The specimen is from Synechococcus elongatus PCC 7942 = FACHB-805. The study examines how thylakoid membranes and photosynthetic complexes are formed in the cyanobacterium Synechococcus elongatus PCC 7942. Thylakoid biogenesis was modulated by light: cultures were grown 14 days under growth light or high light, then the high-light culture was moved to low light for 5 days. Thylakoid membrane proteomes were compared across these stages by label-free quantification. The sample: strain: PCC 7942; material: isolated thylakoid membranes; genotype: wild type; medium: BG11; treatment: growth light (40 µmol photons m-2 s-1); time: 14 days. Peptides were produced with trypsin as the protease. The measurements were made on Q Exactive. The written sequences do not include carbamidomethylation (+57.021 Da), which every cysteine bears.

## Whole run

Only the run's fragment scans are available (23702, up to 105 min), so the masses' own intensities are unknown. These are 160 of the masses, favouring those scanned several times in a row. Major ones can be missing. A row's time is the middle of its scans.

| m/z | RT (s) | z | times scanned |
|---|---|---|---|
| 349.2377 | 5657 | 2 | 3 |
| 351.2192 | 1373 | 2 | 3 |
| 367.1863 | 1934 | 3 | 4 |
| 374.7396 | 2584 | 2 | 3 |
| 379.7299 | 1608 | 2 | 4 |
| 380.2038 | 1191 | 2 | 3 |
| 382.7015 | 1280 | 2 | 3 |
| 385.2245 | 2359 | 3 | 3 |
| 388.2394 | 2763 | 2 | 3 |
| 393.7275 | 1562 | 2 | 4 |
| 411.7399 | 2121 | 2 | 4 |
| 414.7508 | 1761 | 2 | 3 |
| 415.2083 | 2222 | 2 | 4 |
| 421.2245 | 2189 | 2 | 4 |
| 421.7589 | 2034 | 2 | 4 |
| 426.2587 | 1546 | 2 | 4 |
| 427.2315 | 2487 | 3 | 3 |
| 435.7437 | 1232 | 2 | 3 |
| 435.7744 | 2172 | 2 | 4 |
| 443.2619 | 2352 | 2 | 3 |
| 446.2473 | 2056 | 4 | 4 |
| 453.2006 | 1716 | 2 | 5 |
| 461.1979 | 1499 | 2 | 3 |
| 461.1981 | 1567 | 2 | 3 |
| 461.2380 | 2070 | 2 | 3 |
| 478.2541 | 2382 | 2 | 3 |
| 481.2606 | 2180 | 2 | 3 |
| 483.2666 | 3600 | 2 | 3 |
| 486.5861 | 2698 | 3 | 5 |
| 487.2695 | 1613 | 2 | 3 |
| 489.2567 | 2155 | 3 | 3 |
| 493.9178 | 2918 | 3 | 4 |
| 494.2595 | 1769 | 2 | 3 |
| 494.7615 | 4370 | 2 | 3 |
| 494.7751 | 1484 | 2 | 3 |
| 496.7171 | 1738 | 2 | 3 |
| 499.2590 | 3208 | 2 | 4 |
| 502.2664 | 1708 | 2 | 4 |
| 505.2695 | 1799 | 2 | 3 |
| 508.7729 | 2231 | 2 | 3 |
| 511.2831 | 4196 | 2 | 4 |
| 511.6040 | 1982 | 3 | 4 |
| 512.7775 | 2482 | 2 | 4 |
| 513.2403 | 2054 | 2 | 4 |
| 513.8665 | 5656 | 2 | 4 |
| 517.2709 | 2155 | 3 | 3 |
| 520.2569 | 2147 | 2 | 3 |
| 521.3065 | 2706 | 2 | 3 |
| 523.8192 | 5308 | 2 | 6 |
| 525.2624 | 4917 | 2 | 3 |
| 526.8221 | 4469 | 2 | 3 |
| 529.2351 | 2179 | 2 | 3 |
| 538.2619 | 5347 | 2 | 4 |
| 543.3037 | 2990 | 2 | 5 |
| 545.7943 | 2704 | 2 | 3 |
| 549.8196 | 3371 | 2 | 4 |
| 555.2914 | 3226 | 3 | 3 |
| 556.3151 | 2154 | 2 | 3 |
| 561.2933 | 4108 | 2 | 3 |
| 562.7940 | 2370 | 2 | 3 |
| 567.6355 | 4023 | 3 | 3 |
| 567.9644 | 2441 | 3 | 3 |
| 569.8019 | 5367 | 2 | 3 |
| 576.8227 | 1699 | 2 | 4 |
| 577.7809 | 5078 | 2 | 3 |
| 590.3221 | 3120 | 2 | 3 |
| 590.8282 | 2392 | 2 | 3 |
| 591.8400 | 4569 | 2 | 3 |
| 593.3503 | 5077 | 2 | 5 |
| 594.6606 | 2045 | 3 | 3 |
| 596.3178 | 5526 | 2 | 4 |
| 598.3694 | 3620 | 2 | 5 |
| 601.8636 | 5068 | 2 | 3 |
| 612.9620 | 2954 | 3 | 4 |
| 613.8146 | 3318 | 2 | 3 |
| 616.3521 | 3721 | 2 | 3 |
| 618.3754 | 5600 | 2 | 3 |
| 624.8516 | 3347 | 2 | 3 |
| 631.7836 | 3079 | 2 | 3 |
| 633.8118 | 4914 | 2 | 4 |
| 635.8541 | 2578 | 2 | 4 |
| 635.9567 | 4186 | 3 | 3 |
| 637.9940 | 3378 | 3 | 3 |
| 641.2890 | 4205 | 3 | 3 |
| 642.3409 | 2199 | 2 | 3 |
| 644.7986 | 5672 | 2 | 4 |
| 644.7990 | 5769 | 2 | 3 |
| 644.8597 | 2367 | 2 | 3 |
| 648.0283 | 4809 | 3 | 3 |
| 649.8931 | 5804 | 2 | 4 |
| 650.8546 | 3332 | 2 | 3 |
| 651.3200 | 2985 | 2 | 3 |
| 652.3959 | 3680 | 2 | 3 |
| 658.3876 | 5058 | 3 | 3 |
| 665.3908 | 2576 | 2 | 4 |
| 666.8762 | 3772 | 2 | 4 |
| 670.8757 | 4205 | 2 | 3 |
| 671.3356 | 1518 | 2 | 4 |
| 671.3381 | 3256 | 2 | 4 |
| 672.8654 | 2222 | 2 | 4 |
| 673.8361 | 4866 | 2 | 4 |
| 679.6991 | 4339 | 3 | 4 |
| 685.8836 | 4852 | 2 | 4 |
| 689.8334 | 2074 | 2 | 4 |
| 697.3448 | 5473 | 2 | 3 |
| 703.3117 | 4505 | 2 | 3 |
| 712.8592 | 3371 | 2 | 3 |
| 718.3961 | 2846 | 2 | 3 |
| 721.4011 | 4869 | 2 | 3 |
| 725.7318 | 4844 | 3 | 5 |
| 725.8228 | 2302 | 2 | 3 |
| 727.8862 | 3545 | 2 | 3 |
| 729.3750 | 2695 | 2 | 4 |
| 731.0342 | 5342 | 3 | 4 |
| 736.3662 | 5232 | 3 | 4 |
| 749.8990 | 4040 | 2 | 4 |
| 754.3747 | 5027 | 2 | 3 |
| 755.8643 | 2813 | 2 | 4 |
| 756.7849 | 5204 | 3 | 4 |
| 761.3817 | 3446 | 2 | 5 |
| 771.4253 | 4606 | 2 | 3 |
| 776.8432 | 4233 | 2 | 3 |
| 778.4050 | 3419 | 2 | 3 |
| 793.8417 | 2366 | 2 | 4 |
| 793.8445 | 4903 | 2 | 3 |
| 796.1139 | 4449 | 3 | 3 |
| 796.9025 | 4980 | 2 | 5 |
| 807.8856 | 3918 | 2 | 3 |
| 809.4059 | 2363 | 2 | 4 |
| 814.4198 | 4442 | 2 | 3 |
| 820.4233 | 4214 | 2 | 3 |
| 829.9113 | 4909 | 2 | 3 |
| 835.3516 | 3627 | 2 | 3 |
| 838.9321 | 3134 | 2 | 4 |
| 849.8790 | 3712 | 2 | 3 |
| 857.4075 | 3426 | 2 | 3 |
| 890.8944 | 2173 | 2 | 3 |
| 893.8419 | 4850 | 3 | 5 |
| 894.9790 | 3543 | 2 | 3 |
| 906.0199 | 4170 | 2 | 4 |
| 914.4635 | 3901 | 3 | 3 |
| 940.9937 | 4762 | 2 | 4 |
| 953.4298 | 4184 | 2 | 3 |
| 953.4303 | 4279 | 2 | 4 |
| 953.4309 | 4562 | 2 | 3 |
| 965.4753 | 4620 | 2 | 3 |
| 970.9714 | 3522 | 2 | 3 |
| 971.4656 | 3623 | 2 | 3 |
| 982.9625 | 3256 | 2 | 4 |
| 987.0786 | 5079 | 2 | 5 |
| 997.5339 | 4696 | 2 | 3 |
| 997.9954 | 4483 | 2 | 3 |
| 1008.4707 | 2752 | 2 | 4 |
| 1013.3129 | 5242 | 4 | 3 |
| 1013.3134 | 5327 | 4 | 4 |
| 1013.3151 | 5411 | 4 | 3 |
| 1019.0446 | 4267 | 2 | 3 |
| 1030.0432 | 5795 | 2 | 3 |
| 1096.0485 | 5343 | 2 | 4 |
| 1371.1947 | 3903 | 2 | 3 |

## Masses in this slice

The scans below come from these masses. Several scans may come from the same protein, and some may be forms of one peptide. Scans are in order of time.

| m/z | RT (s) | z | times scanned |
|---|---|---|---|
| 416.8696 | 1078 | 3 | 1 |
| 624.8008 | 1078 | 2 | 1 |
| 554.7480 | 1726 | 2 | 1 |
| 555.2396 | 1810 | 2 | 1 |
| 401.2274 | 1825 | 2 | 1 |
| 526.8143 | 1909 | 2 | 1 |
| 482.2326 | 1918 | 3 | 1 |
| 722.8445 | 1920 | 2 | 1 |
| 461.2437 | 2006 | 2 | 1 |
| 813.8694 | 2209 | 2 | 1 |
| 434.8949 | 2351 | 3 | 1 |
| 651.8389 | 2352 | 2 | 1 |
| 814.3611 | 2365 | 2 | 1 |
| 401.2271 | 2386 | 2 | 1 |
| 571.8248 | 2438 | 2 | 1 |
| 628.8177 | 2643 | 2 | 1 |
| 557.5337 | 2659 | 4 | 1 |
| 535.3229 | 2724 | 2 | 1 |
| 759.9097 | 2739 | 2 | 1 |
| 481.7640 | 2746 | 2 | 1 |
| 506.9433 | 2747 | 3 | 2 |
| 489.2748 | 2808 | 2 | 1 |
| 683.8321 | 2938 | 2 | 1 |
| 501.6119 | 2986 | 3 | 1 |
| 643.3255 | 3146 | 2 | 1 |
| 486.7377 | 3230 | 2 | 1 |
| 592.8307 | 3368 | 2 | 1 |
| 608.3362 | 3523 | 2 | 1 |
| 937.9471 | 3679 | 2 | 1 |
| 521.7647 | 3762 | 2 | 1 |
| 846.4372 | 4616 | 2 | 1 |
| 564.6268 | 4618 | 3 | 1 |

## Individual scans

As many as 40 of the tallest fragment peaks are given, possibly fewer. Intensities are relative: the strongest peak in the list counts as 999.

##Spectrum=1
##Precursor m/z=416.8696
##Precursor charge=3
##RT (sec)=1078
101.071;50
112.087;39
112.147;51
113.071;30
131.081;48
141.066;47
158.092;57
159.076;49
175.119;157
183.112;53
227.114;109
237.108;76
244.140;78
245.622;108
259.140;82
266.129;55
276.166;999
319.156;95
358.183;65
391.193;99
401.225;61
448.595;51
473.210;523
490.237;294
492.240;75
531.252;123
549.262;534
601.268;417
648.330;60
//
Annotated peaks:
- y1 +R, 175.12
- y2 +T, 276.17
- y3 +D, 391.19
- y4 +T, 492.24
- y5 +G, 549.26
- y6 +V, 648.33
- b2 +SR, 244.14
- b3 +N, 358.18
- b4 +D, 473.21
- b4^2, 237.11
- b5 +Q, 601.27
- y1-NH3, 158.09
- y2-NH3, 259.14
- y5-H2O, 531.25
- y5-H2O^2, 266.13
- b2-NH3, 227.11
- internal GT-CO, 131.08
- internal GT-H2O, 141.07
- internal GT, 159.08
- imm(Q), 101.07
- imm(R-NH3), 112.09
Candidate: SRNDQVGTDTR (almost certain)
Source protein: Argininosuccinate lyase (argH, Q8GIS1)

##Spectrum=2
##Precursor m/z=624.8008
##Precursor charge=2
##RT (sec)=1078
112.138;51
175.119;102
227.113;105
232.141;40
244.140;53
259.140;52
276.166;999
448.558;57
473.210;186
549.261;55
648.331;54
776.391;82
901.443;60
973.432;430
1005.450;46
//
Same neutral mass as scan 1, in a different charge state and at about the same time. Recurring here: that scan's b2, b4, y1, y2, y5 and y6.
Annotated peaks:
- y1 +R, 175.12
- y2 +T, 276.17
- y5 +GTD, 549.26
- y6 +V, 648.33
- y7 +Q, 776.39
- y9 +ND, 1005.45
- b2 +SR, 244.14
- b4 +ND, 473.21
- b9, 973.43
- y2-NH3, 259.14
- b2-NH3, 227.11
Candidate: SRNDQVGTDTR (almost certain)
Source protein: Argininosuccinate lyase (argH, Q8GIS1)

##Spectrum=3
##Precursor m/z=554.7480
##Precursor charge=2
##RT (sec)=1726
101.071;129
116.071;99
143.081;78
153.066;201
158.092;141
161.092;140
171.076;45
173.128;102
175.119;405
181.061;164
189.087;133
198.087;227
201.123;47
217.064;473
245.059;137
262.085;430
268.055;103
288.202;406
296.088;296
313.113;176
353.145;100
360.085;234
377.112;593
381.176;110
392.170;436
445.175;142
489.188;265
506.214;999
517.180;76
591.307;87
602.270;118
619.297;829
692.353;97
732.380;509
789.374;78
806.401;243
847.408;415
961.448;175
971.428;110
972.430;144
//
Annotated peaks:
- y1 +R, 175.12
- y3 +GC, 392.17
- y4 +N, 506.21
- y5 +I, 619.30
- y6 +L, 732.38
- y7 +D, 847.41
- y8 +N, 961.45
- b2 +M(ox)N, 262.09
- b3 +D, 377.11
- y1-NH3, 158.09
- y4-NH3, 489.19
- y5-NH3, 602.27
- b2-CH4SO, 198.09
- b2-NH3, 245.06
- b3-CH4SO, 313.11
- b3-NH3, 360.09
Candidate: M(ox)NDLINGCR (almost certain)
Source protein: Phosphate import ATP-binding protein PstB (pstB, Q31KE8)

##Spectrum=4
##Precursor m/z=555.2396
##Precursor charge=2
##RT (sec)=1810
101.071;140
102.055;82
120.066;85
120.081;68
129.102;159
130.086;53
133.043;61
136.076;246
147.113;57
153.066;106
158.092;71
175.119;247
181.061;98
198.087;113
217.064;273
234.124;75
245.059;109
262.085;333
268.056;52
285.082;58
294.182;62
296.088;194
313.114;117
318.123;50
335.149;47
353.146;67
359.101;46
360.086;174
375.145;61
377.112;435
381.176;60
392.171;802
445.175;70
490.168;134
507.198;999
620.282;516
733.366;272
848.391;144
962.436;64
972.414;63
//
Relative to scan 3, this peptide measures about 0.98 Da heavier. Recurring here: scan 3's b2, b3, y1 and y3. Moved by the same mass: scan 3's y4 to 507.20, y5 to 620.28, y6 to 733.37, y7 to 848.39, y8 to 962.44.
Annotated peaks:
- y1 +R, 175.12
- y2 +C, 335.15
- y3 +G, 392.17
- y4 +N(deam), 507.20
- y5 +I, 620.28
- y6 +L, 733.37
- y7 +D, 848.39
- y8 +N, 962.44
- b2 +M(ox)N, 262.09
- b3 +D, 377.11
- y1-NH3, 158.09
- y2-NH3, 318.12
- y3-NH3, 375.15
- y4-NH3, 490.17
- b2-CH4SO, 198.09
- b2-NH3, 245.06
- b3-CH4SO, 313.11
- b3-H2O, 359.10
- b3-NH3, 360.09
- imm(C(cam)), 133.04
Candidate: M(ox)NDLIN(deam)GCR (almost certain)
Source protein: Phosphate import ATP-binding protein PstB (pstB, Q31KE8)

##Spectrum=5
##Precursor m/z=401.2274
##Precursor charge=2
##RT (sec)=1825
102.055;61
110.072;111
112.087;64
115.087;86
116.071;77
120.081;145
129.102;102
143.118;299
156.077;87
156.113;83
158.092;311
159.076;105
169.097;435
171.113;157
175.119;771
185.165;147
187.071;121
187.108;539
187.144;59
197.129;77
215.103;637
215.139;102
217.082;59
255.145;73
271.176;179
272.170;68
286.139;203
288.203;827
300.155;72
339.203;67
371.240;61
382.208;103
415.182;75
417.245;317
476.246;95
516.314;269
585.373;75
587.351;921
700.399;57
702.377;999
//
Annotated peaks:
- y1 +R, 175.12
- y2 +L, 288.20
- y3 +E, 417.25
- y4 +V, 516.31
- y5 +A, 587.35
- y6 +D, 702.38
- b2 +VD, 215.10
- b3 +A, 286.14
- y1-NH3, 158.09
- y2-NH3, 271.18
- a2, 187.11
- internal AV-CO, 143.12
- internal DA-CO, 159.08
- internal AV, 171.11
- internal DA, 187.07
- internal AVE, 300.16
- internal DAVE, 415.18
- imm(E), 102.06
- imm(R-NH3), 112.09
Candidate: VDAVELR (almost certain)
Source protein: Phosphate import ATP-binding protein PstB (pstB, Q31KE8)

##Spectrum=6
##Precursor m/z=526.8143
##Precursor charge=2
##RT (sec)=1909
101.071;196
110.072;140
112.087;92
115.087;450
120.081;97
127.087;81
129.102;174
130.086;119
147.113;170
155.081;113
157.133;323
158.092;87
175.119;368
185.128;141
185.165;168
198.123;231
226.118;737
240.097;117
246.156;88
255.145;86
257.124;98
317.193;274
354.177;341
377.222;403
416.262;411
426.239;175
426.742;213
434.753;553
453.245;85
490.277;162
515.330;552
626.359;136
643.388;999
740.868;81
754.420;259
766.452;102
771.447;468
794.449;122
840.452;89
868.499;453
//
Annotated peaks:
- y1 +R, 175.12
- y2 +A, 246.16
- y3 +A, 317.19
- y4 +V, 416.26
- y5 +V, 515.33
- y6 +Q, 643.39
- y7 +Q, 771.45
- y8 +P, 868.50
- y8^2, 434.75
- b2 +IA, 185.13
- y1-NH3, 158.09
- y6-NH3, 626.36
- y7-NH3, 754.42
- y8-NH3^2, 426.24
- a2, 157.13
- internal PQ-CO, 198.12
- internal PQ, 226.12
- internal QQ, 257.12
- internal PQQ, 354.18
- internal PQQV, 453.25
- imm(Q), 101.07
- imm(R-NH3), 112.09
Candidate: IAPQQVVAAR (almost certain)
Source protein: Argininosuccinate lyase (argH, Q8GIS1)

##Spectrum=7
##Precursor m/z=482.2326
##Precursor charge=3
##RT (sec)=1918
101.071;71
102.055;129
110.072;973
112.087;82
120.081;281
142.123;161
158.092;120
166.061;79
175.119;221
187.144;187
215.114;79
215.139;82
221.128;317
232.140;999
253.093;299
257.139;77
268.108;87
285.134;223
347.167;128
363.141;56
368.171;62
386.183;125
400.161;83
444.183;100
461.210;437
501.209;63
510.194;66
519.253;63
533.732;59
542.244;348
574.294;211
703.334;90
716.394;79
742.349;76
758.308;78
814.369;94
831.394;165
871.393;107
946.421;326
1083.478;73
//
Annotated peaks:
- y1 +R, 175.12
- y2 +G, 232.14
- y3 +D, 347.17
- y4 +N, 461.21
- y5 +I, 574.29
- y6 +E, 703.33
- y7 +Q, 831.39
- y8 +D, 946.42
- y9 +H, 1083.48
- y9^2, 542.24
- b2 +IT, 215.14
- b6, 742.35
- b7 +E, 871.39
- y1-NH3, 158.09
- y2-NH3, 215.11
- y4-NH3, 444.18
- y7-NH3, 814.37
- y9-NH3^2, 533.73
- a2, 187.14
- internal HD, 253.09
- internal FH-CO, 257.14
- internal FH, 285.13
- internal TFH-H2O, 368.17
- internal TFH, 386.18
- internal FHD, 400.16
- internal TFHD, 501.21
- internal HDQE, 510.19
- imm(Q), 101.07
- imm(E), 102.06
- imm(H), 110.07
- imm(R-NH3), 112.09
- imm(F), 120.08
Candidate: ITFHDQEINDGR (almost certain)
Source protein: Phosphate import ATP-binding protein PstB (pstB, Q31KE8)

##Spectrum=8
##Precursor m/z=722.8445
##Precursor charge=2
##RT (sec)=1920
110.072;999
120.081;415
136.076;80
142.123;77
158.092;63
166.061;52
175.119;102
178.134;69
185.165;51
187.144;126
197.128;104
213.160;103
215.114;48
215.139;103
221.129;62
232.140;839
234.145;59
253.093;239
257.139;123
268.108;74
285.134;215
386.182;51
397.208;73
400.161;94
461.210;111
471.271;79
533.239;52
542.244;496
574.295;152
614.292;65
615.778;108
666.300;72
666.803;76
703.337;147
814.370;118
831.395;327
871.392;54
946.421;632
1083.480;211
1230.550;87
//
Same neutral mass as scan 7, in a different charge state and at about the same time. Shared peaks include scan 7's y2, y4, y5, y6, y7, y8, y9 and y9^2.
Annotated peaks:
- y1 +R, 175.12
- y2 +G, 232.14
- y4 +ND, 461.21
- y5 +I, 574.30
- y6 +E, 703.34
- y7 +Q, 831.40
- y8 +D, 946.42
- y9 +H, 1083.48
- y9^2, 542.24
- y10 +F, 1230.55
- y10^2, 615.78
- y11^2 +T, 666.30
- b2 +IT, 215.14
- b5 +FHD, 614.29
- b7 +QE, 871.39
- y1-NH3, 158.09
- y2-NH3, 215.11
- y7-NH3, 814.37
- y9-H2O^2, 533.24
- b2-H2O, 197.13
- a2, 187.14
- internal HD, 253.09
- internal FH-CO, 257.14
- internal FH, 285.13
- internal TFH, 386.18
- internal FHD, 400.16
- imm(H), 110.07
- imm(F), 120.08
- y11^2 iso1, 666.80
Candidate: ITFHDQEINDGR (almost certain)
Source protein: Phosphate import ATP-binding protein PstB (pstB, Q31KE8)

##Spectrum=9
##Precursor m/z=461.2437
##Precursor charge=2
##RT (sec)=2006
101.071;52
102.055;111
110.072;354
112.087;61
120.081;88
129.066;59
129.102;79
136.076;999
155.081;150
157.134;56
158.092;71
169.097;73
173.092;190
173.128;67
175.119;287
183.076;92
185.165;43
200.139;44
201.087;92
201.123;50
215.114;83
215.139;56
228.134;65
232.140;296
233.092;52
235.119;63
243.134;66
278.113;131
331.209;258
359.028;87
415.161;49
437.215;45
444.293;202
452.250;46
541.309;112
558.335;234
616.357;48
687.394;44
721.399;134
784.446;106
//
Annotated peaks:
- y1 +R, 175.12
- y2 +G, 232.14
- y3 +V, 331.21
- y4 +L, 444.29
- y5 +N, 558.34
- y6 +Y, 721.40
- b2 +EA, 201.09
- y1-NH3, 158.09
- y2-NH3, 215.11
- y5-NH3, 541.31
- b2-H2O, 183.08
- a1, 102.06
- a2, 173.09
- internal NL-CO, 200.14
- internal NL, 228.13
- internal YN, 278.11
- imm(R-NH3), 112.09
- imm(Y), 136.08
Candidate: EAYNLVGR (almost certain)
Source protein: Argininosuccinate lyase (argH, Q8GIS1)

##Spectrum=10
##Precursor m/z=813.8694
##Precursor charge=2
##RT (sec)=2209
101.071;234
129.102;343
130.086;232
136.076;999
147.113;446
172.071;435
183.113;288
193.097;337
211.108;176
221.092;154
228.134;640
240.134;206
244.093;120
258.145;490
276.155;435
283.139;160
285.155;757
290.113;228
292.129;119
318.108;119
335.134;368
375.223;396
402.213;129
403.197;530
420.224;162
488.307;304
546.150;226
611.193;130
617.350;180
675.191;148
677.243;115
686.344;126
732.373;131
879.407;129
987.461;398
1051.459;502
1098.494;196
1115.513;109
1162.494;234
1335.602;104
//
Annotated peaks:
- y1 +K, 147.11
- y2 +E, 276.16
- y3 +V, 375.22
- y4 +L, 488.31
- y5 +E, 617.35
- y6 +D, 732.37
- y7 +M(ox), 879.41
- y9 +GD, 1051.46
- b2 +IN, 228.13
- b3 +G, 285.16
- y1-H2O, 129.10
- y1-NH3, 130.09
- y2-H2O, 258.15
- y9-CH4SO, 987.46
- y10-CH4SO, 1115.51
- y10-NH3, 1162.49
- y12-CH4SO, 1335.60
- b2-NH3, 211.11
- internal NG, 172.07
- internal GY-CO, 193.10
- internal GY, 221.09
- internal YQ, 292.13
- internal NGY, 335.13
- imm(Q), 101.07
- imm(Y), 136.08
Candidate: INGYQGDM(ox)DELVEK (almost certain)
Source protein: Phosphate import ATP-binding protein PstB (pstB, Q31KE8)

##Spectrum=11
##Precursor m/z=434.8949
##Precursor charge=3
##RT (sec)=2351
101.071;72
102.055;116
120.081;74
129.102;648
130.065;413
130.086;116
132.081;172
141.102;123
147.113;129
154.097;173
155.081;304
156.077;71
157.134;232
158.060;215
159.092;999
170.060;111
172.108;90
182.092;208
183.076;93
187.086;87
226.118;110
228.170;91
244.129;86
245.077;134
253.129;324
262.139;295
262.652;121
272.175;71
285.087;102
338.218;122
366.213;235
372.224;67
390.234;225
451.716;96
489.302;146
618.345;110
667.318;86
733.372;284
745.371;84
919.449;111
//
Annotated peaks:
- y1 +K, 147.11
- y2 +D, 262.14
- y3 +K, 390.23
- y4 +V, 489.30
- y5 +E, 618.35
- y6 +D, 733.37
- y7 +W, 919.45
- y1-H2O, 129.10
- y1-NH3, 130.09
- y2-H2O, 244.13
- y3-H2O, 372.22
- y7-NH3^2, 451.72
- b2-H2O, 182.09
- b2-NH3, 183.08
- b3-H2O, 253.13
- b4-H2O, 366.21
- b6-H2O, 667.32
- a1, 101.07
- a2, 172.11
- internal VK, 228.17
- internal DE, 245.08
- imm(E), 102.06
- imm(W), 159.09
Candidate: QAALWDEVKDK (almost certain)
Source protein: Phosphate import ATP-binding protein PstB (pstB, Q31KE8)

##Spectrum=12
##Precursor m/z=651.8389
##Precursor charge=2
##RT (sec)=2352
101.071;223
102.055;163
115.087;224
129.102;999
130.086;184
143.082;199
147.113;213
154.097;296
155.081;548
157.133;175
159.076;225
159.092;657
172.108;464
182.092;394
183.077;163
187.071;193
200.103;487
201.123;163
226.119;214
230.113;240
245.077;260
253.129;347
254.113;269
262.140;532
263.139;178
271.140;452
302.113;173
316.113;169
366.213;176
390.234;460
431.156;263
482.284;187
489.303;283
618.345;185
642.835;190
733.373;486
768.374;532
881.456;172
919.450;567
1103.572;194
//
The same neutral mass as scan 11, at another charge and at about the same time. The peaks in common include that scan's y1, y2, y3, y4, y5, y6 and y7.
Annotated peaks:
- y1 +K, 147.11
- y2 +D, 262.14
- y3 +K, 390.23
- y4 +V, 489.30
- y5 +E, 618.35
- y6 +D, 733.37
- y7 +W, 919.45
- y9 +AL, 1103.57
- b2 +QA, 200.10
- b3 +A, 271.14
- y1-H2O, 129.10
- y1-NH3, 130.09
- b2-H2O, 182.09
- b2-NH3, 183.08
- b3-H2O, 253.13
- b3-NH3, 254.11
- b4-H2O, 366.21
- a1, 101.07
- a2, 172.11
- p-H2O^2, 642.84
- internal AA-CO, 115.09
- internal AA, 143.08
- internal DE, 245.08
- internal WD, 302.11
- internal WDE, 431.16
- imm(E), 102.06
- imm(W), 159.09
Candidate: QAALWDEVKDK (almost certain)
Source protein: Phosphate import ATP-binding protein PstB (pstB, Q31KE8)

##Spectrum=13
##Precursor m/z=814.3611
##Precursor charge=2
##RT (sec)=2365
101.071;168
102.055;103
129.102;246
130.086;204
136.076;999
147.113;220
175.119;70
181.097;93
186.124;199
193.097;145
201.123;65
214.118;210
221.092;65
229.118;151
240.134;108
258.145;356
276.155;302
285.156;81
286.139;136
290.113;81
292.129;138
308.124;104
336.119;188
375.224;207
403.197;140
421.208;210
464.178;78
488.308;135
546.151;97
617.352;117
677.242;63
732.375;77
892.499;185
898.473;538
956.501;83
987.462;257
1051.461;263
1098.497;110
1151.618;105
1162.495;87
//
Compared with scan 10, the neutral mass is about 0.98 Da heavier. Shared peaks include that scan's y1, y2, y3, y4, y5, y6 and y9. Moved by the same mass: that scan's b2 to 229.12, b3 to 286.14.
Annotated peaks:
- y1 +K, 147.11
- y2 +E, 276.16
- y3 +V, 375.22
- y4 +L, 488.31
- y5 +E, 617.35
- y6 +D, 732.38
- y9 +GDM(ox), 1051.46
- b2 +IN(deam), 229.12
- b3 +G, 286.14
- y1-H2O, 129.10
- y1-NH3, 130.09
- y9-CH4SO, 987.46
- y10-NH3, 1162.50
- a2, 201.12
- a3, 258.15
- internal GY-CO, 193.10
- internal GY, 221.09
- internal YQ, 292.13
- internal N(deam)GY, 336.12
- internal N(deam)GYQ, 464.18
- imm(Q), 101.07
- imm(E), 102.06
- imm(Y), 136.08
Candidate: IN(deam)GYQGDM(ox)DELVEK (almost certain)
Source protein: Phosphate import ATP-binding protein PstB (pstB, Q31KE8)

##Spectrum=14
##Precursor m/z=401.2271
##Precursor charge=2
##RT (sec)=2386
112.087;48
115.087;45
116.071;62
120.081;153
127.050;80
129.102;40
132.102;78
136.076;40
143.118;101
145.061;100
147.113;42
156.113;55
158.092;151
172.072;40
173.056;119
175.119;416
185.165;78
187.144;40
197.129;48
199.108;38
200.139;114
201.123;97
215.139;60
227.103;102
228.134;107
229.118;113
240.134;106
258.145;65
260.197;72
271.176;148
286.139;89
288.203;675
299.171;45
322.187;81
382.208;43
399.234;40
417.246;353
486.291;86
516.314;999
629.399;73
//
Same precursor as scan 5, but 9 min later. Recurring here: scan 5's b3, y1, y2, y3 and y4.
Annotated peaks:
- y1 +R, 175.12
- y2 +L, 288.20
- y3 +E, 417.25
- y4 +V, 516.31
- b3 +VDA, 286.14
- y1-NH3, 158.09
- y2-NH3, 271.18
- y3-H2O, 399.23
- a3, 258.15
- internal VE-CO, 201.12
- internal VE, 229.12
- imm(R-NH3), 112.09
Candidate: VDAVELR (more likely than not)
Source protein: Phosphate import ATP-binding protein PstB (pstB, Q31KE8), if the peptide is right

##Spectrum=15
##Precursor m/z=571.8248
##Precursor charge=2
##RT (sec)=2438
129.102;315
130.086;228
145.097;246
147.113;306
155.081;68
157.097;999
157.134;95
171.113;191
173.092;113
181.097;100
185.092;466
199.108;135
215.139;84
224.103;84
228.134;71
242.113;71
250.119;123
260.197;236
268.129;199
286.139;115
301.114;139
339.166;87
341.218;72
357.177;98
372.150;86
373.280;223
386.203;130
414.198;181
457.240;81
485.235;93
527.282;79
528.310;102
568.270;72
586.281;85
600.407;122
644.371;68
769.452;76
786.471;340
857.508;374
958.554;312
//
Annotated peaks:
- y1 +K, 147.11
- y2 +L, 260.20
- y3 +L, 373.28
- y5 +NI, 600.41
- y7 +GE, 786.47
- y8 +A, 857.51
- y9 +T, 958.55
- y10^2 +P, 528.31
- b2 +SP, 185.09
- b3 +T, 286.14
- b4 +A, 357.18
- b5 +G, 414.20
- y1-H2O, 129.10
- y1-NH3, 130.09
- b3-H2O, 268.13
- b4-H2O, 339.17
- a2, 157.10
- a5, 386.20
- internal TA-CO, 145.10
- internal TA-H2O, 155.08
- internal PT-CO, 171.11
- internal TA, 173.09
- internal PT-H2O, 181.10
- internal PT, 199.11
- internal NI, 228.13
- internal GEN, 301.11
- internal NIL, 341.22
- internal AGEN, 372.15
Candidate: SPTAGENILLK (almost certain)
Source protein: Phosphate import ATP-binding protein PstB (pstB, Q31KE8)

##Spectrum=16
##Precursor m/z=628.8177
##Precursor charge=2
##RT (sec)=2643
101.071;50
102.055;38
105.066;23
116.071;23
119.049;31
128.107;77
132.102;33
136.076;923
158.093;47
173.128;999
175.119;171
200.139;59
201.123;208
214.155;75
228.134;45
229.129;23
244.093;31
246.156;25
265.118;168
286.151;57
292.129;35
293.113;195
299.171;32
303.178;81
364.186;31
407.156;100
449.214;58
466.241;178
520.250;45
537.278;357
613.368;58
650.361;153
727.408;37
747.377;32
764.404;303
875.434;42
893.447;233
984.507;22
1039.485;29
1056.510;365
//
Annotated peaks:
- y1 +R, 175.12
- y2 +A, 246.16
- y3 +G, 303.18
- y4 +Y, 466.24
- y5 +A, 537.28
- y6 +I, 650.36
- y7 +N, 764.40
- y8 +E, 893.45
- y9 +Y, 1056.51
- b2 +SI, 201.12
- b3 +Y, 364.19
- y1-NH3, 158.09
- y2-NH3, 229.13
- y3-NH3, 286.15
- y4-NH3, 449.21
- y5-NH3, 520.25
- y7-NH3, 747.38
- y8-H2O, 875.43
- y9-NH3, 1039.49
- a2, 173.13
- internal NI-CO, 200.14
- internal NI, 228.13
- internal EN, 244.09
- internal YE-CO, 265.12
- internal AYG, 292.13
- internal YE, 293.11
- internal NIA, 299.17
- internal YEN, 407.16
- imm(E), 102.06
- imm(Y), 136.08
Candidate: SIYENIAYGAR (almost certain)
Source protein: Phosphate import ATP-binding protein PstB (pstB, Q31KE8)

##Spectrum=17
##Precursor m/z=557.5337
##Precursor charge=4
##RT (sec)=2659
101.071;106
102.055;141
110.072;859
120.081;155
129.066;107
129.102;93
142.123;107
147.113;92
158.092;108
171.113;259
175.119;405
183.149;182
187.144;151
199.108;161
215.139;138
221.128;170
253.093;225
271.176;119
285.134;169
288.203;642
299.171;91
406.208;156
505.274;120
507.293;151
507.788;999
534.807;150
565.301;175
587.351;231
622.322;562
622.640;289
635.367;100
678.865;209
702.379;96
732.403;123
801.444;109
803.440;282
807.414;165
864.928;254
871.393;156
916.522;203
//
Against scan 7, the neutral mass is about 782.43 Da heavier. Recurring here: that scan's b2, b7 and y1.
Annotated peaks:
- y1 +R, 175.12
- y2 +L, 288.20
- y5 +AVE, 587.35
- y6 +D, 702.38
- y7 +V, 801.44
- y9^2 +GR, 507.79
- y10^2 +D, 565.30
- y11^2 +N, 622.32
- y12^2 +I, 678.87
- y14^2 +QE, 807.41
- y15^2 +D, 864.93
- y16^3 +H, 622.64
- b2 +IT, 215.14
- b7, 871.39
- y1-NH3, 158.09
- y2-NH3, 271.18
- a2, 187.14
- internal AV, 171.11
- internal HD, 253.09
- internal FH, 285.13
- imm(Q), 101.07
- imm(E), 102.06
- imm(H), 110.07
- imm(F), 120.08
Candidate: ITFHDQEINDGRVDAVELR (almost certain)
Source protein: Phosphate import ATP-binding protein PstB (pstB, Q31KE8)

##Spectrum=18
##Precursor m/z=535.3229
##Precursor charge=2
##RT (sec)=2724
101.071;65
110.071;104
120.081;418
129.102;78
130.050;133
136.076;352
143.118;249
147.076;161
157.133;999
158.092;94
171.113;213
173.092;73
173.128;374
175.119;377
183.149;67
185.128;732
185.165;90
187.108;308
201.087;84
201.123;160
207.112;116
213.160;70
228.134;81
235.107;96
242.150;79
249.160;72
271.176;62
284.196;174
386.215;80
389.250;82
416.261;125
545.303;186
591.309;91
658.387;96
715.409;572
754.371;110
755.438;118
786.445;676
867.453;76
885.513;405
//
Annotated peaks:
- y1 +R, 175.12
- y3 +QI, 416.26
- y4 +E, 545.30
- y5 +L, 658.39
- y6 +G, 715.41
- y7 +A, 786.45
- y8 +V, 885.51
- b2 +AI, 185.13
- b3 +V, 284.20
- y1-NH3, 158.09
- y2-NH3, 271.18
- a2, 157.13
- internal VA-CO, 143.12
- internal VA, 171.11
- internal IV-CO, 185.17
- internal IV, 213.16
- internal VAG, 228.13
- internal QI, 242.15
- imm(Q), 101.07
Candidate: AIVAGLEQIR (almost certain)
Source protein: Argininosuccinate lyase (argH, Q8GIS1)

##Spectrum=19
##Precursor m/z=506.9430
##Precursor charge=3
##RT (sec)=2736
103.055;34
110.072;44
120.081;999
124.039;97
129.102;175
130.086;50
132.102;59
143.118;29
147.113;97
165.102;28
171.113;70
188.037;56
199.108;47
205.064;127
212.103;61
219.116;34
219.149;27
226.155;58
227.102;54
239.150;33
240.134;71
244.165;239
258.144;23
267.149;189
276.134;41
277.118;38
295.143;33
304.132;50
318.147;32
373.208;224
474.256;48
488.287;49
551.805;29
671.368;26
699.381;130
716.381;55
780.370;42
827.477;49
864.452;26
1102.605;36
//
Annotated peaks:
- y1 +K, 147.11
- y2 +P, 244.17
- y4 +PF, 488.29
- y6 +PN, 699.38
- y7 +K, 827.48
- y9 +FQ, 1102.61
- y9^2, 551.81
- b2 +IG, 171.11
- b3 +M(ox), 318.15
- y1-H2O, 129.10
- y1-NH3, 130.09
- y2-H2O, 226.16
- a2, 143.12
- internal GM(ox), 205.06
- internal PN, 212.10
- internal FQ, 276.13
- internal GM(ox)V, 304.13
- imm(F), 120.08
Candidate: IGM(ox)VFQKPNPFPK (almost certain)
Source protein: Phosphate import ATP-binding protein PstB (pstB, Q31KE8)

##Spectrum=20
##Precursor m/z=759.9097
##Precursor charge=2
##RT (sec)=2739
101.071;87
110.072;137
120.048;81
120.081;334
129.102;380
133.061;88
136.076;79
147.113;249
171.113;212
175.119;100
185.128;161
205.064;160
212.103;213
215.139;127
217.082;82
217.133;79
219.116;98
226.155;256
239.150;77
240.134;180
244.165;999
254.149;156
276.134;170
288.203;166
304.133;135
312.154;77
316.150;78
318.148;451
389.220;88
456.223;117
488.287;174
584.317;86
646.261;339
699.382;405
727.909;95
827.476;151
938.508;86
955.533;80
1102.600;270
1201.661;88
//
Same neutral mass as scan 19, at another charge and at about the same time. Recurring here: scan 19's b2, b3, y1, y2, y4, y6, y7 and y9.
Annotated peaks:
- y1 +K, 147.11
- y2 +P, 244.17
- y4 +PF, 488.29
- y6 +PN, 699.38
- y7 +K, 827.48
- y8 +Q, 955.53
- y9 +F, 1102.60
- b2 +IG, 171.11
- b3 +M(ox), 318.15
- y1-H2O, 129.10
- y2-H2O, 226.16
- y8-NH3, 938.51
- b3-CH4SO, 254.15
- p-CH4SO^2, 727.91
- internal GM(ox), 205.06
- internal PN, 212.10
- internal FQ, 276.13
- internal GM(ox)V, 304.13
- internal PNPF, 456.22
- imm(Q), 101.07
- imm(F), 120.08
Candidate: IGM(ox)VFQKPNPFPK (almost certain)
Source protein: Phosphate import ATP-binding protein PstB (pstB, Q31KE8)

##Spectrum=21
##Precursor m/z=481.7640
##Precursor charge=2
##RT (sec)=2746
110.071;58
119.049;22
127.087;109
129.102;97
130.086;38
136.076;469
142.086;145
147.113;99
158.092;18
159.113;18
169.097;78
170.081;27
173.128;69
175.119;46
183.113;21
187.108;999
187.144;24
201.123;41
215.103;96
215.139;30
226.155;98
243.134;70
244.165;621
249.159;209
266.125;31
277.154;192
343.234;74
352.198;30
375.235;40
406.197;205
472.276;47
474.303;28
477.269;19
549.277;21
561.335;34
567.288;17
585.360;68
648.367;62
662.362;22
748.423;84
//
Annotated peaks:
- y1 +K, 147.11
- y2 +P, 244.17
- y3 +V, 343.23
- y4 +E, 472.28
- y5 +L, 585.36
- y6 +Y, 748.42
- b2 +DV, 215.10
- y1-H2O, 129.10
- y1-NH3, 130.09
- y2-H2O, 226.16
- a2, 187.11
- internal LE-CO, 215.14
- internal LE, 243.13
- internal YL-CO, 249.16
- internal YL, 277.15
- internal YLE, 406.20
- imm(Y), 136.08
Candidate: DVYLEVPK (almost certain)
Source protein: Phosphate import ATP-binding protein PstB (pstB, Q31KE8)

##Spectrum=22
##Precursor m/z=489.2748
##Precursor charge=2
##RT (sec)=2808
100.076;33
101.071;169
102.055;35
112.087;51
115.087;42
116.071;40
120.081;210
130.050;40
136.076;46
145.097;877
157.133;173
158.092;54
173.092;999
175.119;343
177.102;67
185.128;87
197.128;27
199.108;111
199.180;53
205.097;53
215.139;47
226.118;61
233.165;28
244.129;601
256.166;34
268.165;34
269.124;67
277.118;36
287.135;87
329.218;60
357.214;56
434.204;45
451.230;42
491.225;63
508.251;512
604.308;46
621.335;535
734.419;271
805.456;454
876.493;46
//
Annotated peaks:
- y1 +R, 175.12
- y3 +FE, 451.23
- y4 +G, 508.25
- y5 +L, 621.34
- y6 +L, 734.42
- y7 +A, 805.46
- y8 +A, 876.49
- b2 +TA, 173.09
- b3 +A, 244.13
- b4 +L, 357.21
- y1-NH3, 158.09
- y2-NH3, 287.14
- y3-NH3, 434.20
- y4-NH3, 491.23
- y5-NH3, 604.31
- b3-H2O, 226.12
- a2, 145.10
- a4, 329.22
- internal AL-CO, 157.13
- internal GF-CO, 177.10
- internal AL, 185.13
- internal GF, 205.10
- internal AAL, 256.17
- internal FE, 277.12
- imm(E), 102.06
- imm(R-NH3), 112.09
- imm(F), 120.08
Candidate: TAALLGFER (almost certain)
Source protein: Argininosuccinate lyase (argH, Q8GIS1)

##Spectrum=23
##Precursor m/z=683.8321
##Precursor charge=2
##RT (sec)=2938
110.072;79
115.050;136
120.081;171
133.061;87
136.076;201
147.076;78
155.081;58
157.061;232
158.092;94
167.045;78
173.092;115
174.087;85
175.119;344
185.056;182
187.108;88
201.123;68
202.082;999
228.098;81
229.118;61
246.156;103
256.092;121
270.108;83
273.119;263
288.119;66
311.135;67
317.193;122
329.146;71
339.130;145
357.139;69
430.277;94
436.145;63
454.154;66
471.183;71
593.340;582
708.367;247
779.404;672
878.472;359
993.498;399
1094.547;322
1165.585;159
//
Annotated peaks:
- y1 +R, 175.12
- y2 +A, 246.16
- y3 +A, 317.19
- y4 +L, 430.28
- y5 +Y, 593.34
- y6 +D, 708.37
- y7 +A, 779.40
- y8 +V, 878.47
- y9 +D, 993.50
- y10 +T, 1094.55
- y11 +A, 1165.59
- b2 +SN, 202.08
- b3 +A, 273.12
- y1-NH3, 158.09
- b2-NH3, 185.06
- b3-NH3, 256.09
- b4-NH3, 357.14
- b5-H2O, 471.18
- a2, 174.09
- internal AT-H2O, 155.08
- internal AT, 173.09
- internal ATD-H2O, 270.11
- internal ATD, 288.12
- imm(Y), 136.08
Candidate: SNATDVADYLAAR (almost certain)
Source protein: Argininosuccinate lyase (argH, Q8GIS1)

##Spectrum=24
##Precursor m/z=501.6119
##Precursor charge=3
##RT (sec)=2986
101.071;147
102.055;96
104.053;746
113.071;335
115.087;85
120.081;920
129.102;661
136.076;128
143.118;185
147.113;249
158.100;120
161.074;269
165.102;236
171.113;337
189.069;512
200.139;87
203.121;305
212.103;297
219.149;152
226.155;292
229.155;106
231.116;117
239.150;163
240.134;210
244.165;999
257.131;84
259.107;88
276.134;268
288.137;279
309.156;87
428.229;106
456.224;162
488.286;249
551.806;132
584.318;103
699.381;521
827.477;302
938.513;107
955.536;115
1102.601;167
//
Relative to scan 20, this peptide measures about 15.99 Da lighter. Recurring here: scan 20's b2, y1, y2, y4, y6, y7, y8 and y9.
Annotated peaks:
- y1 +K, 147.11
- y2 +P, 244.17
- y4 +PF, 488.29
- y6 +PN, 699.38
- y7 +K, 827.48
- y8 +Q, 955.54
- y9 +F, 1102.60
- y9^2, 551.81
- b2 +IG, 171.11
- y1-H2O, 129.10
- y2-H2O, 226.16
- y8-NH3, 938.51
- a2, 143.12
- internal GM-CO, 161.07
- internal GM, 189.07
- internal MV-CO, 203.12
- internal PN, 212.10
- internal MV, 231.12
- internal FQ, 276.13
- internal GMV, 288.14
- internal PNP, 309.16
- internal PNPF, 456.22
- imm(Q), 101.07
- imm(M), 104.05
- imm(F), 120.08
Candidate: IGMVFQKPNPFPK (almost certain)
Source protein: Phosphate import ATP-binding protein PstB (pstB, Q31KE8)

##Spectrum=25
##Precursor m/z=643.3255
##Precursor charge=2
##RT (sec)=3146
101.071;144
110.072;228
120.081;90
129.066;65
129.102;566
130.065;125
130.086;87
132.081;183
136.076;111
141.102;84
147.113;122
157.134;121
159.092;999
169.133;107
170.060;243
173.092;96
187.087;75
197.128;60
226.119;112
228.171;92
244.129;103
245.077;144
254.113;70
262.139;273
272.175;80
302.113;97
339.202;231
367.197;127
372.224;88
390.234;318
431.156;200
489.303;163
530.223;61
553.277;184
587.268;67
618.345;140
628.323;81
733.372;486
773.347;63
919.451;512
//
Compared with scan 11, this peptide measures about 17.03 Da lighter. Recurring here: scan 11's y1, y2, y3, y4, y5, y6 and y7.
Annotated peaks:
- y1 +K, 147.11
- y2 +D, 262.14
- y3 +K, 390.23
- y4 +V, 489.30
- y5 +E, 618.35
- y6 +D, 733.37
- y7 +W, 919.45
- b3 +(pyro)-QAA, 254.11
- b4 +L, 367.20
- b5 +W, 553.28
- y1-H2O, 129.10
- y1-NH3, 130.09
- y2-H2O, 244.13
- y3-H2O, 372.22
- a3, 226.12
- a4, 339.20
- internal VK, 228.17
- internal DE, 245.08
- internal WD, 302.11
- internal WDE, 431.16
- internal WDEV, 530.22
- imm(Q), 101.07
- imm(W), 159.09
Candidate: (pyro)-QAALWDEVKDK (almost certain)
Source protein: Phosphate import ATP-binding protein PstB (pstB, Q31KE8)

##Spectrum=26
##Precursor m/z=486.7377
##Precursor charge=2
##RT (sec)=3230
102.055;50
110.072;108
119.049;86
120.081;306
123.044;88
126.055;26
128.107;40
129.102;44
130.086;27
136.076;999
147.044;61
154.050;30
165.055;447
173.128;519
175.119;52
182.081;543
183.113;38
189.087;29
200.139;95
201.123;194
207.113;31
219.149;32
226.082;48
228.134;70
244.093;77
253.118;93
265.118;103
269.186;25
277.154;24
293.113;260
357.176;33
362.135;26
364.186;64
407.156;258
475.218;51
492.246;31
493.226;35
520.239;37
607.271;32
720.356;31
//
Relative to scan 16, the neutral mass is about 284.16 Da lighter. The peaks in common include that scan's b2 and b3. Shifted by that mass: scan 16's y4 to 182.08 (y1 here), y5 to 253.12 (y2 here).
Annotated peaks:
- y1 +Y, 182.08
- y2 +A, 253.12
- b2 +SI, 201.12
- b3 +Y, 364.19
- b4 +E, 493.23
- b5 +N, 607.27
- b6 +I, 720.36
- b2-H2O, 183.11
- b4-H2O, 475.22
- a2, 173.13
- internal NI-CO, 200.14
- internal EN-H2O, 226.08
- internal NI, 228.13
- internal EN, 244.09
- internal YE-CO, 265.12
- internal IY, 277.15
- internal YE, 293.11
- internal ENI, 357.18
- internal YEN, 407.16
- internal IYEN, 520.24
- imm(E), 102.06
- imm(Y), 136.08
Candidate: SIYENIAY (almost certain)
Source protein: Phosphate import ATP-binding protein PstB (pstB, Q31KE8)

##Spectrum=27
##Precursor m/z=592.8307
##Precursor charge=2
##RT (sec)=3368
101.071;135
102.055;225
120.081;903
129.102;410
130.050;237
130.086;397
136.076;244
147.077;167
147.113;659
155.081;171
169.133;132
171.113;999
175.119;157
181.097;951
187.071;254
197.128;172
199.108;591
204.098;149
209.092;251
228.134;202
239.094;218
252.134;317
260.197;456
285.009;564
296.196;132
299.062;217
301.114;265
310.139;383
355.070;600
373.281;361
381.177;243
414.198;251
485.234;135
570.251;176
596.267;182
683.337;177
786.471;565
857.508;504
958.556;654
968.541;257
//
Compared with scan 15, this peptide measures about 42.01 Da heavier. The peaks in common include that scan's y1, y2, y3, y7, y8 and y9.
Annotated peaks:
- y1 +K, 147.11
- y2 +L, 260.20
- y3 +L, 373.28
- y7, 786.47
- y8 +A, 857.51
- y9 +T, 958.56
- b1 +(ac)-S, 130.05
- y1-H2O, 129.10
- y1-NH3, 130.09
- b2-H2O, 209.09
- b3-H2O, 310.14
- b4-H2O, 381.18
- a1, 102.06
- a2, 199.11
- internal GEN, 301.11
- internal GENI, 414.20
- internal PTAGEN, 570.25
Candidate: (ac)-SPTAGENILLK (almost certain)
Source protein: Phosphate import ATP-binding protein PstB (pstB, Q31KE8)

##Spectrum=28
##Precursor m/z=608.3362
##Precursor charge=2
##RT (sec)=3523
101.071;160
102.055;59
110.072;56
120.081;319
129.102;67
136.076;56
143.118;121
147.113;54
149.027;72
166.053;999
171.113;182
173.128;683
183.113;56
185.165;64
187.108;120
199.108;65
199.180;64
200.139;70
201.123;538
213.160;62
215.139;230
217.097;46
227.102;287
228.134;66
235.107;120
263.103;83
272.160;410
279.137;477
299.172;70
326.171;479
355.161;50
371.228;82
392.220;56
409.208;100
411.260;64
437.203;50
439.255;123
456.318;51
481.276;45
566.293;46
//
Annotated peaks:
- y1 +M(ox), 166.05
- y2 +L, 279.14
- y3 +I, 392.22
- b2 +TV, 201.12
- b3 +A, 272.16
- b4 +V, 371.23
- y2-CH4SO, 215.14
- b2-H2O, 183.11
- b5-H2O, 481.28
- a2, 173.13
- internal VA-CO, 143.12
- internal VA, 171.11
- internal VI-CO, 185.17
- internal PE-CO, 199.11
- internal VQ-CO, 200.14
- internal VI, 213.16
- internal PE, 227.10
- internal VQ, 228.13
- internal AVQ, 299.17
- internal PEV, 326.17
- internal QPE, 355.16
- internal PEVI, 439.26
- imm(Q), 101.07
- imm(E), 102.06
Candidate: TVAVQPEVILM(ox) (almost certain)
Source protein: Phosphate import ATP-binding protein PstB (pstB, Q31KE8)

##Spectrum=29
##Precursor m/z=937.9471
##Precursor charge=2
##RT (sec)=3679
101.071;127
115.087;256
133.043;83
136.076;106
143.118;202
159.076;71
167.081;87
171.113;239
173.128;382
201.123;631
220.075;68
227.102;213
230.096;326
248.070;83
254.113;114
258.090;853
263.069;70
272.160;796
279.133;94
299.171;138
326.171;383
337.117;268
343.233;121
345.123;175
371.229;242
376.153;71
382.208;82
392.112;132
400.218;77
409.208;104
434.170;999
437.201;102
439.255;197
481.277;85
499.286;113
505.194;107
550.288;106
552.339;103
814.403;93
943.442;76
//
Compared with scan 28, the neutral mass is about 659.22 Da heavier. The peaks in common include that scan's b2, b3 and b4.
Annotated peaks:
- y3 +CSA, 337.12
- y4 +P, 434.17
- b2 +TV, 201.12
- b3 +A, 272.16
- b4 +V, 371.23
- b5 +Q, 499.29
- y2-H2O, 159.08
- b5-H2O, 481.28
- a2, 173.13
- a4, 343.23
- internal VA-CO, 143.12
- internal VA, 171.11
- internal CS-CO, 220.08
- internal PE, 227.10
- internal PC-CO, 230.10
- internal CS, 248.07
- internal PC, 258.09
- internal M(ox)D, 263.07
- internal AVQ, 299.17
- internal PEV, 326.17
- internal PCS, 345.12
- internal LM(ox)D, 376.15
- internal M(ox)DE, 392.11
- internal PEVI, 439.26
- internal LM(ox)DE, 505.19
- internal PEVIL, 552.34
- imm(Q), 101.07
- imm(C(cam)), 133.04
Candidate: TVAVQPEVILM(ox)DEPCSA (highly likely)
Source protein: Phosphate import ATP-binding protein PstB (pstB, Q31KE8)

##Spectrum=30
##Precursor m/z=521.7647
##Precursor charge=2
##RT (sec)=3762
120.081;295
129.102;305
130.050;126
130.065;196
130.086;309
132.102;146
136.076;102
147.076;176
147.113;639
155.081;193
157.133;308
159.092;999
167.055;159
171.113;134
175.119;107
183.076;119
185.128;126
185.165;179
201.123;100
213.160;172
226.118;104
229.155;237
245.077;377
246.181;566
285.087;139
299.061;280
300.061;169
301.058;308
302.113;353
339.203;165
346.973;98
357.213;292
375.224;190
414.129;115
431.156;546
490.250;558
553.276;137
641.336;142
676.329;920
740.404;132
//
Against scan 25, this peptide measures about 243.12 Da lighter. The peaks in common include scan 25's b5 and y1. Shifted by that mass: that scan's y4 to 246.18 (y2 here), y5 to 375.22 (y3 here), y6 to 490.25 (y4 here), y7 to 676.33 (y5 here).
Annotated peaks:
- y1 +K, 147.11
- y2 +V, 246.18
- y3 +E, 375.22
- y4 +D, 490.25
- y5 +W, 676.33
- b2 +(pyro)-QA, 183.08
- b5 +ALW, 553.28
- y1-H2O, 129.10
- y1-NH3, 130.09
- y2-NH3, 229.16
- y3-H2O, 357.21
- a2, 155.08
- a3, 226.12
- internal AL-CO, 157.13
- internal AL, 185.13
- internal DE, 245.08
- internal WD, 302.11
- internal WDE, 431.16
- imm(W), 159.09
Candidate: (pyro)-QAALWDEVK (almost certain)
Source protein: Phosphate import ATP-binding protein PstB (pstB, Q31KE8)

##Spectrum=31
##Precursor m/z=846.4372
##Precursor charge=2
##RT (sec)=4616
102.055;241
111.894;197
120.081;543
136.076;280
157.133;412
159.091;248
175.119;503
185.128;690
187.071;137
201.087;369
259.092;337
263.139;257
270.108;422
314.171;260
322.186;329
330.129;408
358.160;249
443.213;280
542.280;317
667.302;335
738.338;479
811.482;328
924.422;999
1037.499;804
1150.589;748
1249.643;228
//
Annotated peaks:
- y1 +R, 175.12
- y2 +F, 322.19
- y5 +SEE, 667.30
- y6 +A, 738.34
- y7 +W, 924.42
- y8 +L, 1037.50
- y9 +I, 1150.59
- y10 +V, 1249.64
- b2 +LA, 185.13
- b3 +E, 314.17
- b4 +E, 443.21
- b5 +V, 542.28
- a2, 157.13
- internal AE, 201.09
- internal EE, 259.09
- internal AEE, 330.13
- internal EEV, 358.16
- imm(E), 102.06
- imm(F), 120.08
- imm(W), 159.09
Candidate: LAEEVILWASEEFR (almost certain)
Source protein: Argininosuccinate lyase (argH, Q8GIS1)

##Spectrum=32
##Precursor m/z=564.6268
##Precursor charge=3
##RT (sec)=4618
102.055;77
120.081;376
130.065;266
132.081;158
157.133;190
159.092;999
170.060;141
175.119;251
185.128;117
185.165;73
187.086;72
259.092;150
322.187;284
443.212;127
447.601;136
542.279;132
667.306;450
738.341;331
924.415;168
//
Same neutral mass as scan 31, at another charge and at about the same time. Recurring here: that scan's b2, b4, b5, y1, y2, y5, y6 and y7.
Annotated peaks:
- y1 +R, 175.12
- y2 +F, 322.19
- y5 +SEE, 667.31
- y6 +A, 738.34
- y7 +W, 924.42
- b2 +LA, 185.13
- b4 +EE, 443.21
- b5 +V, 542.28
- a2, 157.13
- internal EE, 259.09
- imm(E), 102.06
- imm(F), 120.08
- imm(W), 159.09
Candidate: LAEEVILWASEEFR (almost certain)
Source protein: Argininosuccinate lyase (argH, Q8GIS1)

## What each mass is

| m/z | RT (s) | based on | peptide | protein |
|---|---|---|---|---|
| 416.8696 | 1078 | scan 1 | SRNDQVGTDTR | argH |
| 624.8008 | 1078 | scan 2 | SRNDQVGTDTR | argH |
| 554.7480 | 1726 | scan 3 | M(ox)NDLINGCR | pstB |
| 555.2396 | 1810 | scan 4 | M(ox)NDLIN(deam)GCR | pstB |
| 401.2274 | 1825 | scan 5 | VDAVELR | pstB |
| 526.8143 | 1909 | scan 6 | IAPQQVVAAR | argH |
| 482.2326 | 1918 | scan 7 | ITFHDQEINDGR | pstB |
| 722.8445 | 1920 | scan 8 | ITFHDQEINDGR | pstB |
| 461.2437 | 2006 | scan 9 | EAYNLVGR | argH |
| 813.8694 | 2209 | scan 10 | INGYQGDM(ox)DELVEK | pstB |
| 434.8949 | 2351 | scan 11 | QAALWDEVKDK | pstB |
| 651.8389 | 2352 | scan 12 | QAALWDEVKDK | pstB |
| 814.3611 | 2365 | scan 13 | IN(deam)GYQGDM(ox)DELVEK | pstB |
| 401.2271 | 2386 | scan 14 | VDAVELR (uncertain) | pstB, if the peptide is right |
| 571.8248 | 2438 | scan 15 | SPTAGENILLK | pstB |
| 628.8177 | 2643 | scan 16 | SIYENIAYGAR | pstB |
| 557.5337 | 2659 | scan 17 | ITFHDQEINDGRVDAVELR | pstB |
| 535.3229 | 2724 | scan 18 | AIVAGLEQIR | argH |
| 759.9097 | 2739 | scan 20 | IGM(ox)VFQKPNPFPK | pstB |
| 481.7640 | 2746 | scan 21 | DVYLEVPK | pstB |
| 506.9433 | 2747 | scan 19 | IGM(ox)VFQKPNPFPK | pstB |
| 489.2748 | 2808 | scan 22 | TAALLGFER | argH |
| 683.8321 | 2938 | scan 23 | SNATDVADYLAAR | argH |
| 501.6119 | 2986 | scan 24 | IGMVFQKPNPFPK | pstB |
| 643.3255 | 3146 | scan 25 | (pyro)-QAALWDEVKDK | pstB |
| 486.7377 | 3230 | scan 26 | SIYENIAY | pstB |
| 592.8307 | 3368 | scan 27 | (ac)-SPTAGENILLK | pstB |
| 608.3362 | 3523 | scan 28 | TVAVQPEVILM(ox) | pstB |
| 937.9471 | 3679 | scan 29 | TVAVQPEVILM(ox)DEPCSA | pstB |
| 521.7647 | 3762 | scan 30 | (pyro)-QAALWDEVK | pstB |
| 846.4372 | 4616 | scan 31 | LAEEVILWASEEFR | argH |
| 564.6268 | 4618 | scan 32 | LAEEVILWASEEFR | argH |

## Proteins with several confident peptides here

- Scans 1, 2, 6, 9, 18, 22, 23, 31 and 32: 7 peptides of Argininosuccinate lyase (argH, Q8GIS1). These scans cover residues 63-72, 113-123, 217-225, 257-270, 371-383, 389-396 and 431-440 of its 466 residues.
- Scans 3, 4, 5, 7, 8, 10, 11, 12, 13, 15, 16, 17, 19, 20, 21, 24, 25, 26, 27, 28, 29 and 30: 14 peptides of Phosphate import ATP-binding protein PstB (pstB, Q31KE8). These scans cover residues 2-12, 28-35, 59-67, 72-90, 93-130, 134-144 and 165-181 of its 264 residues. Scan 14 may belong here too.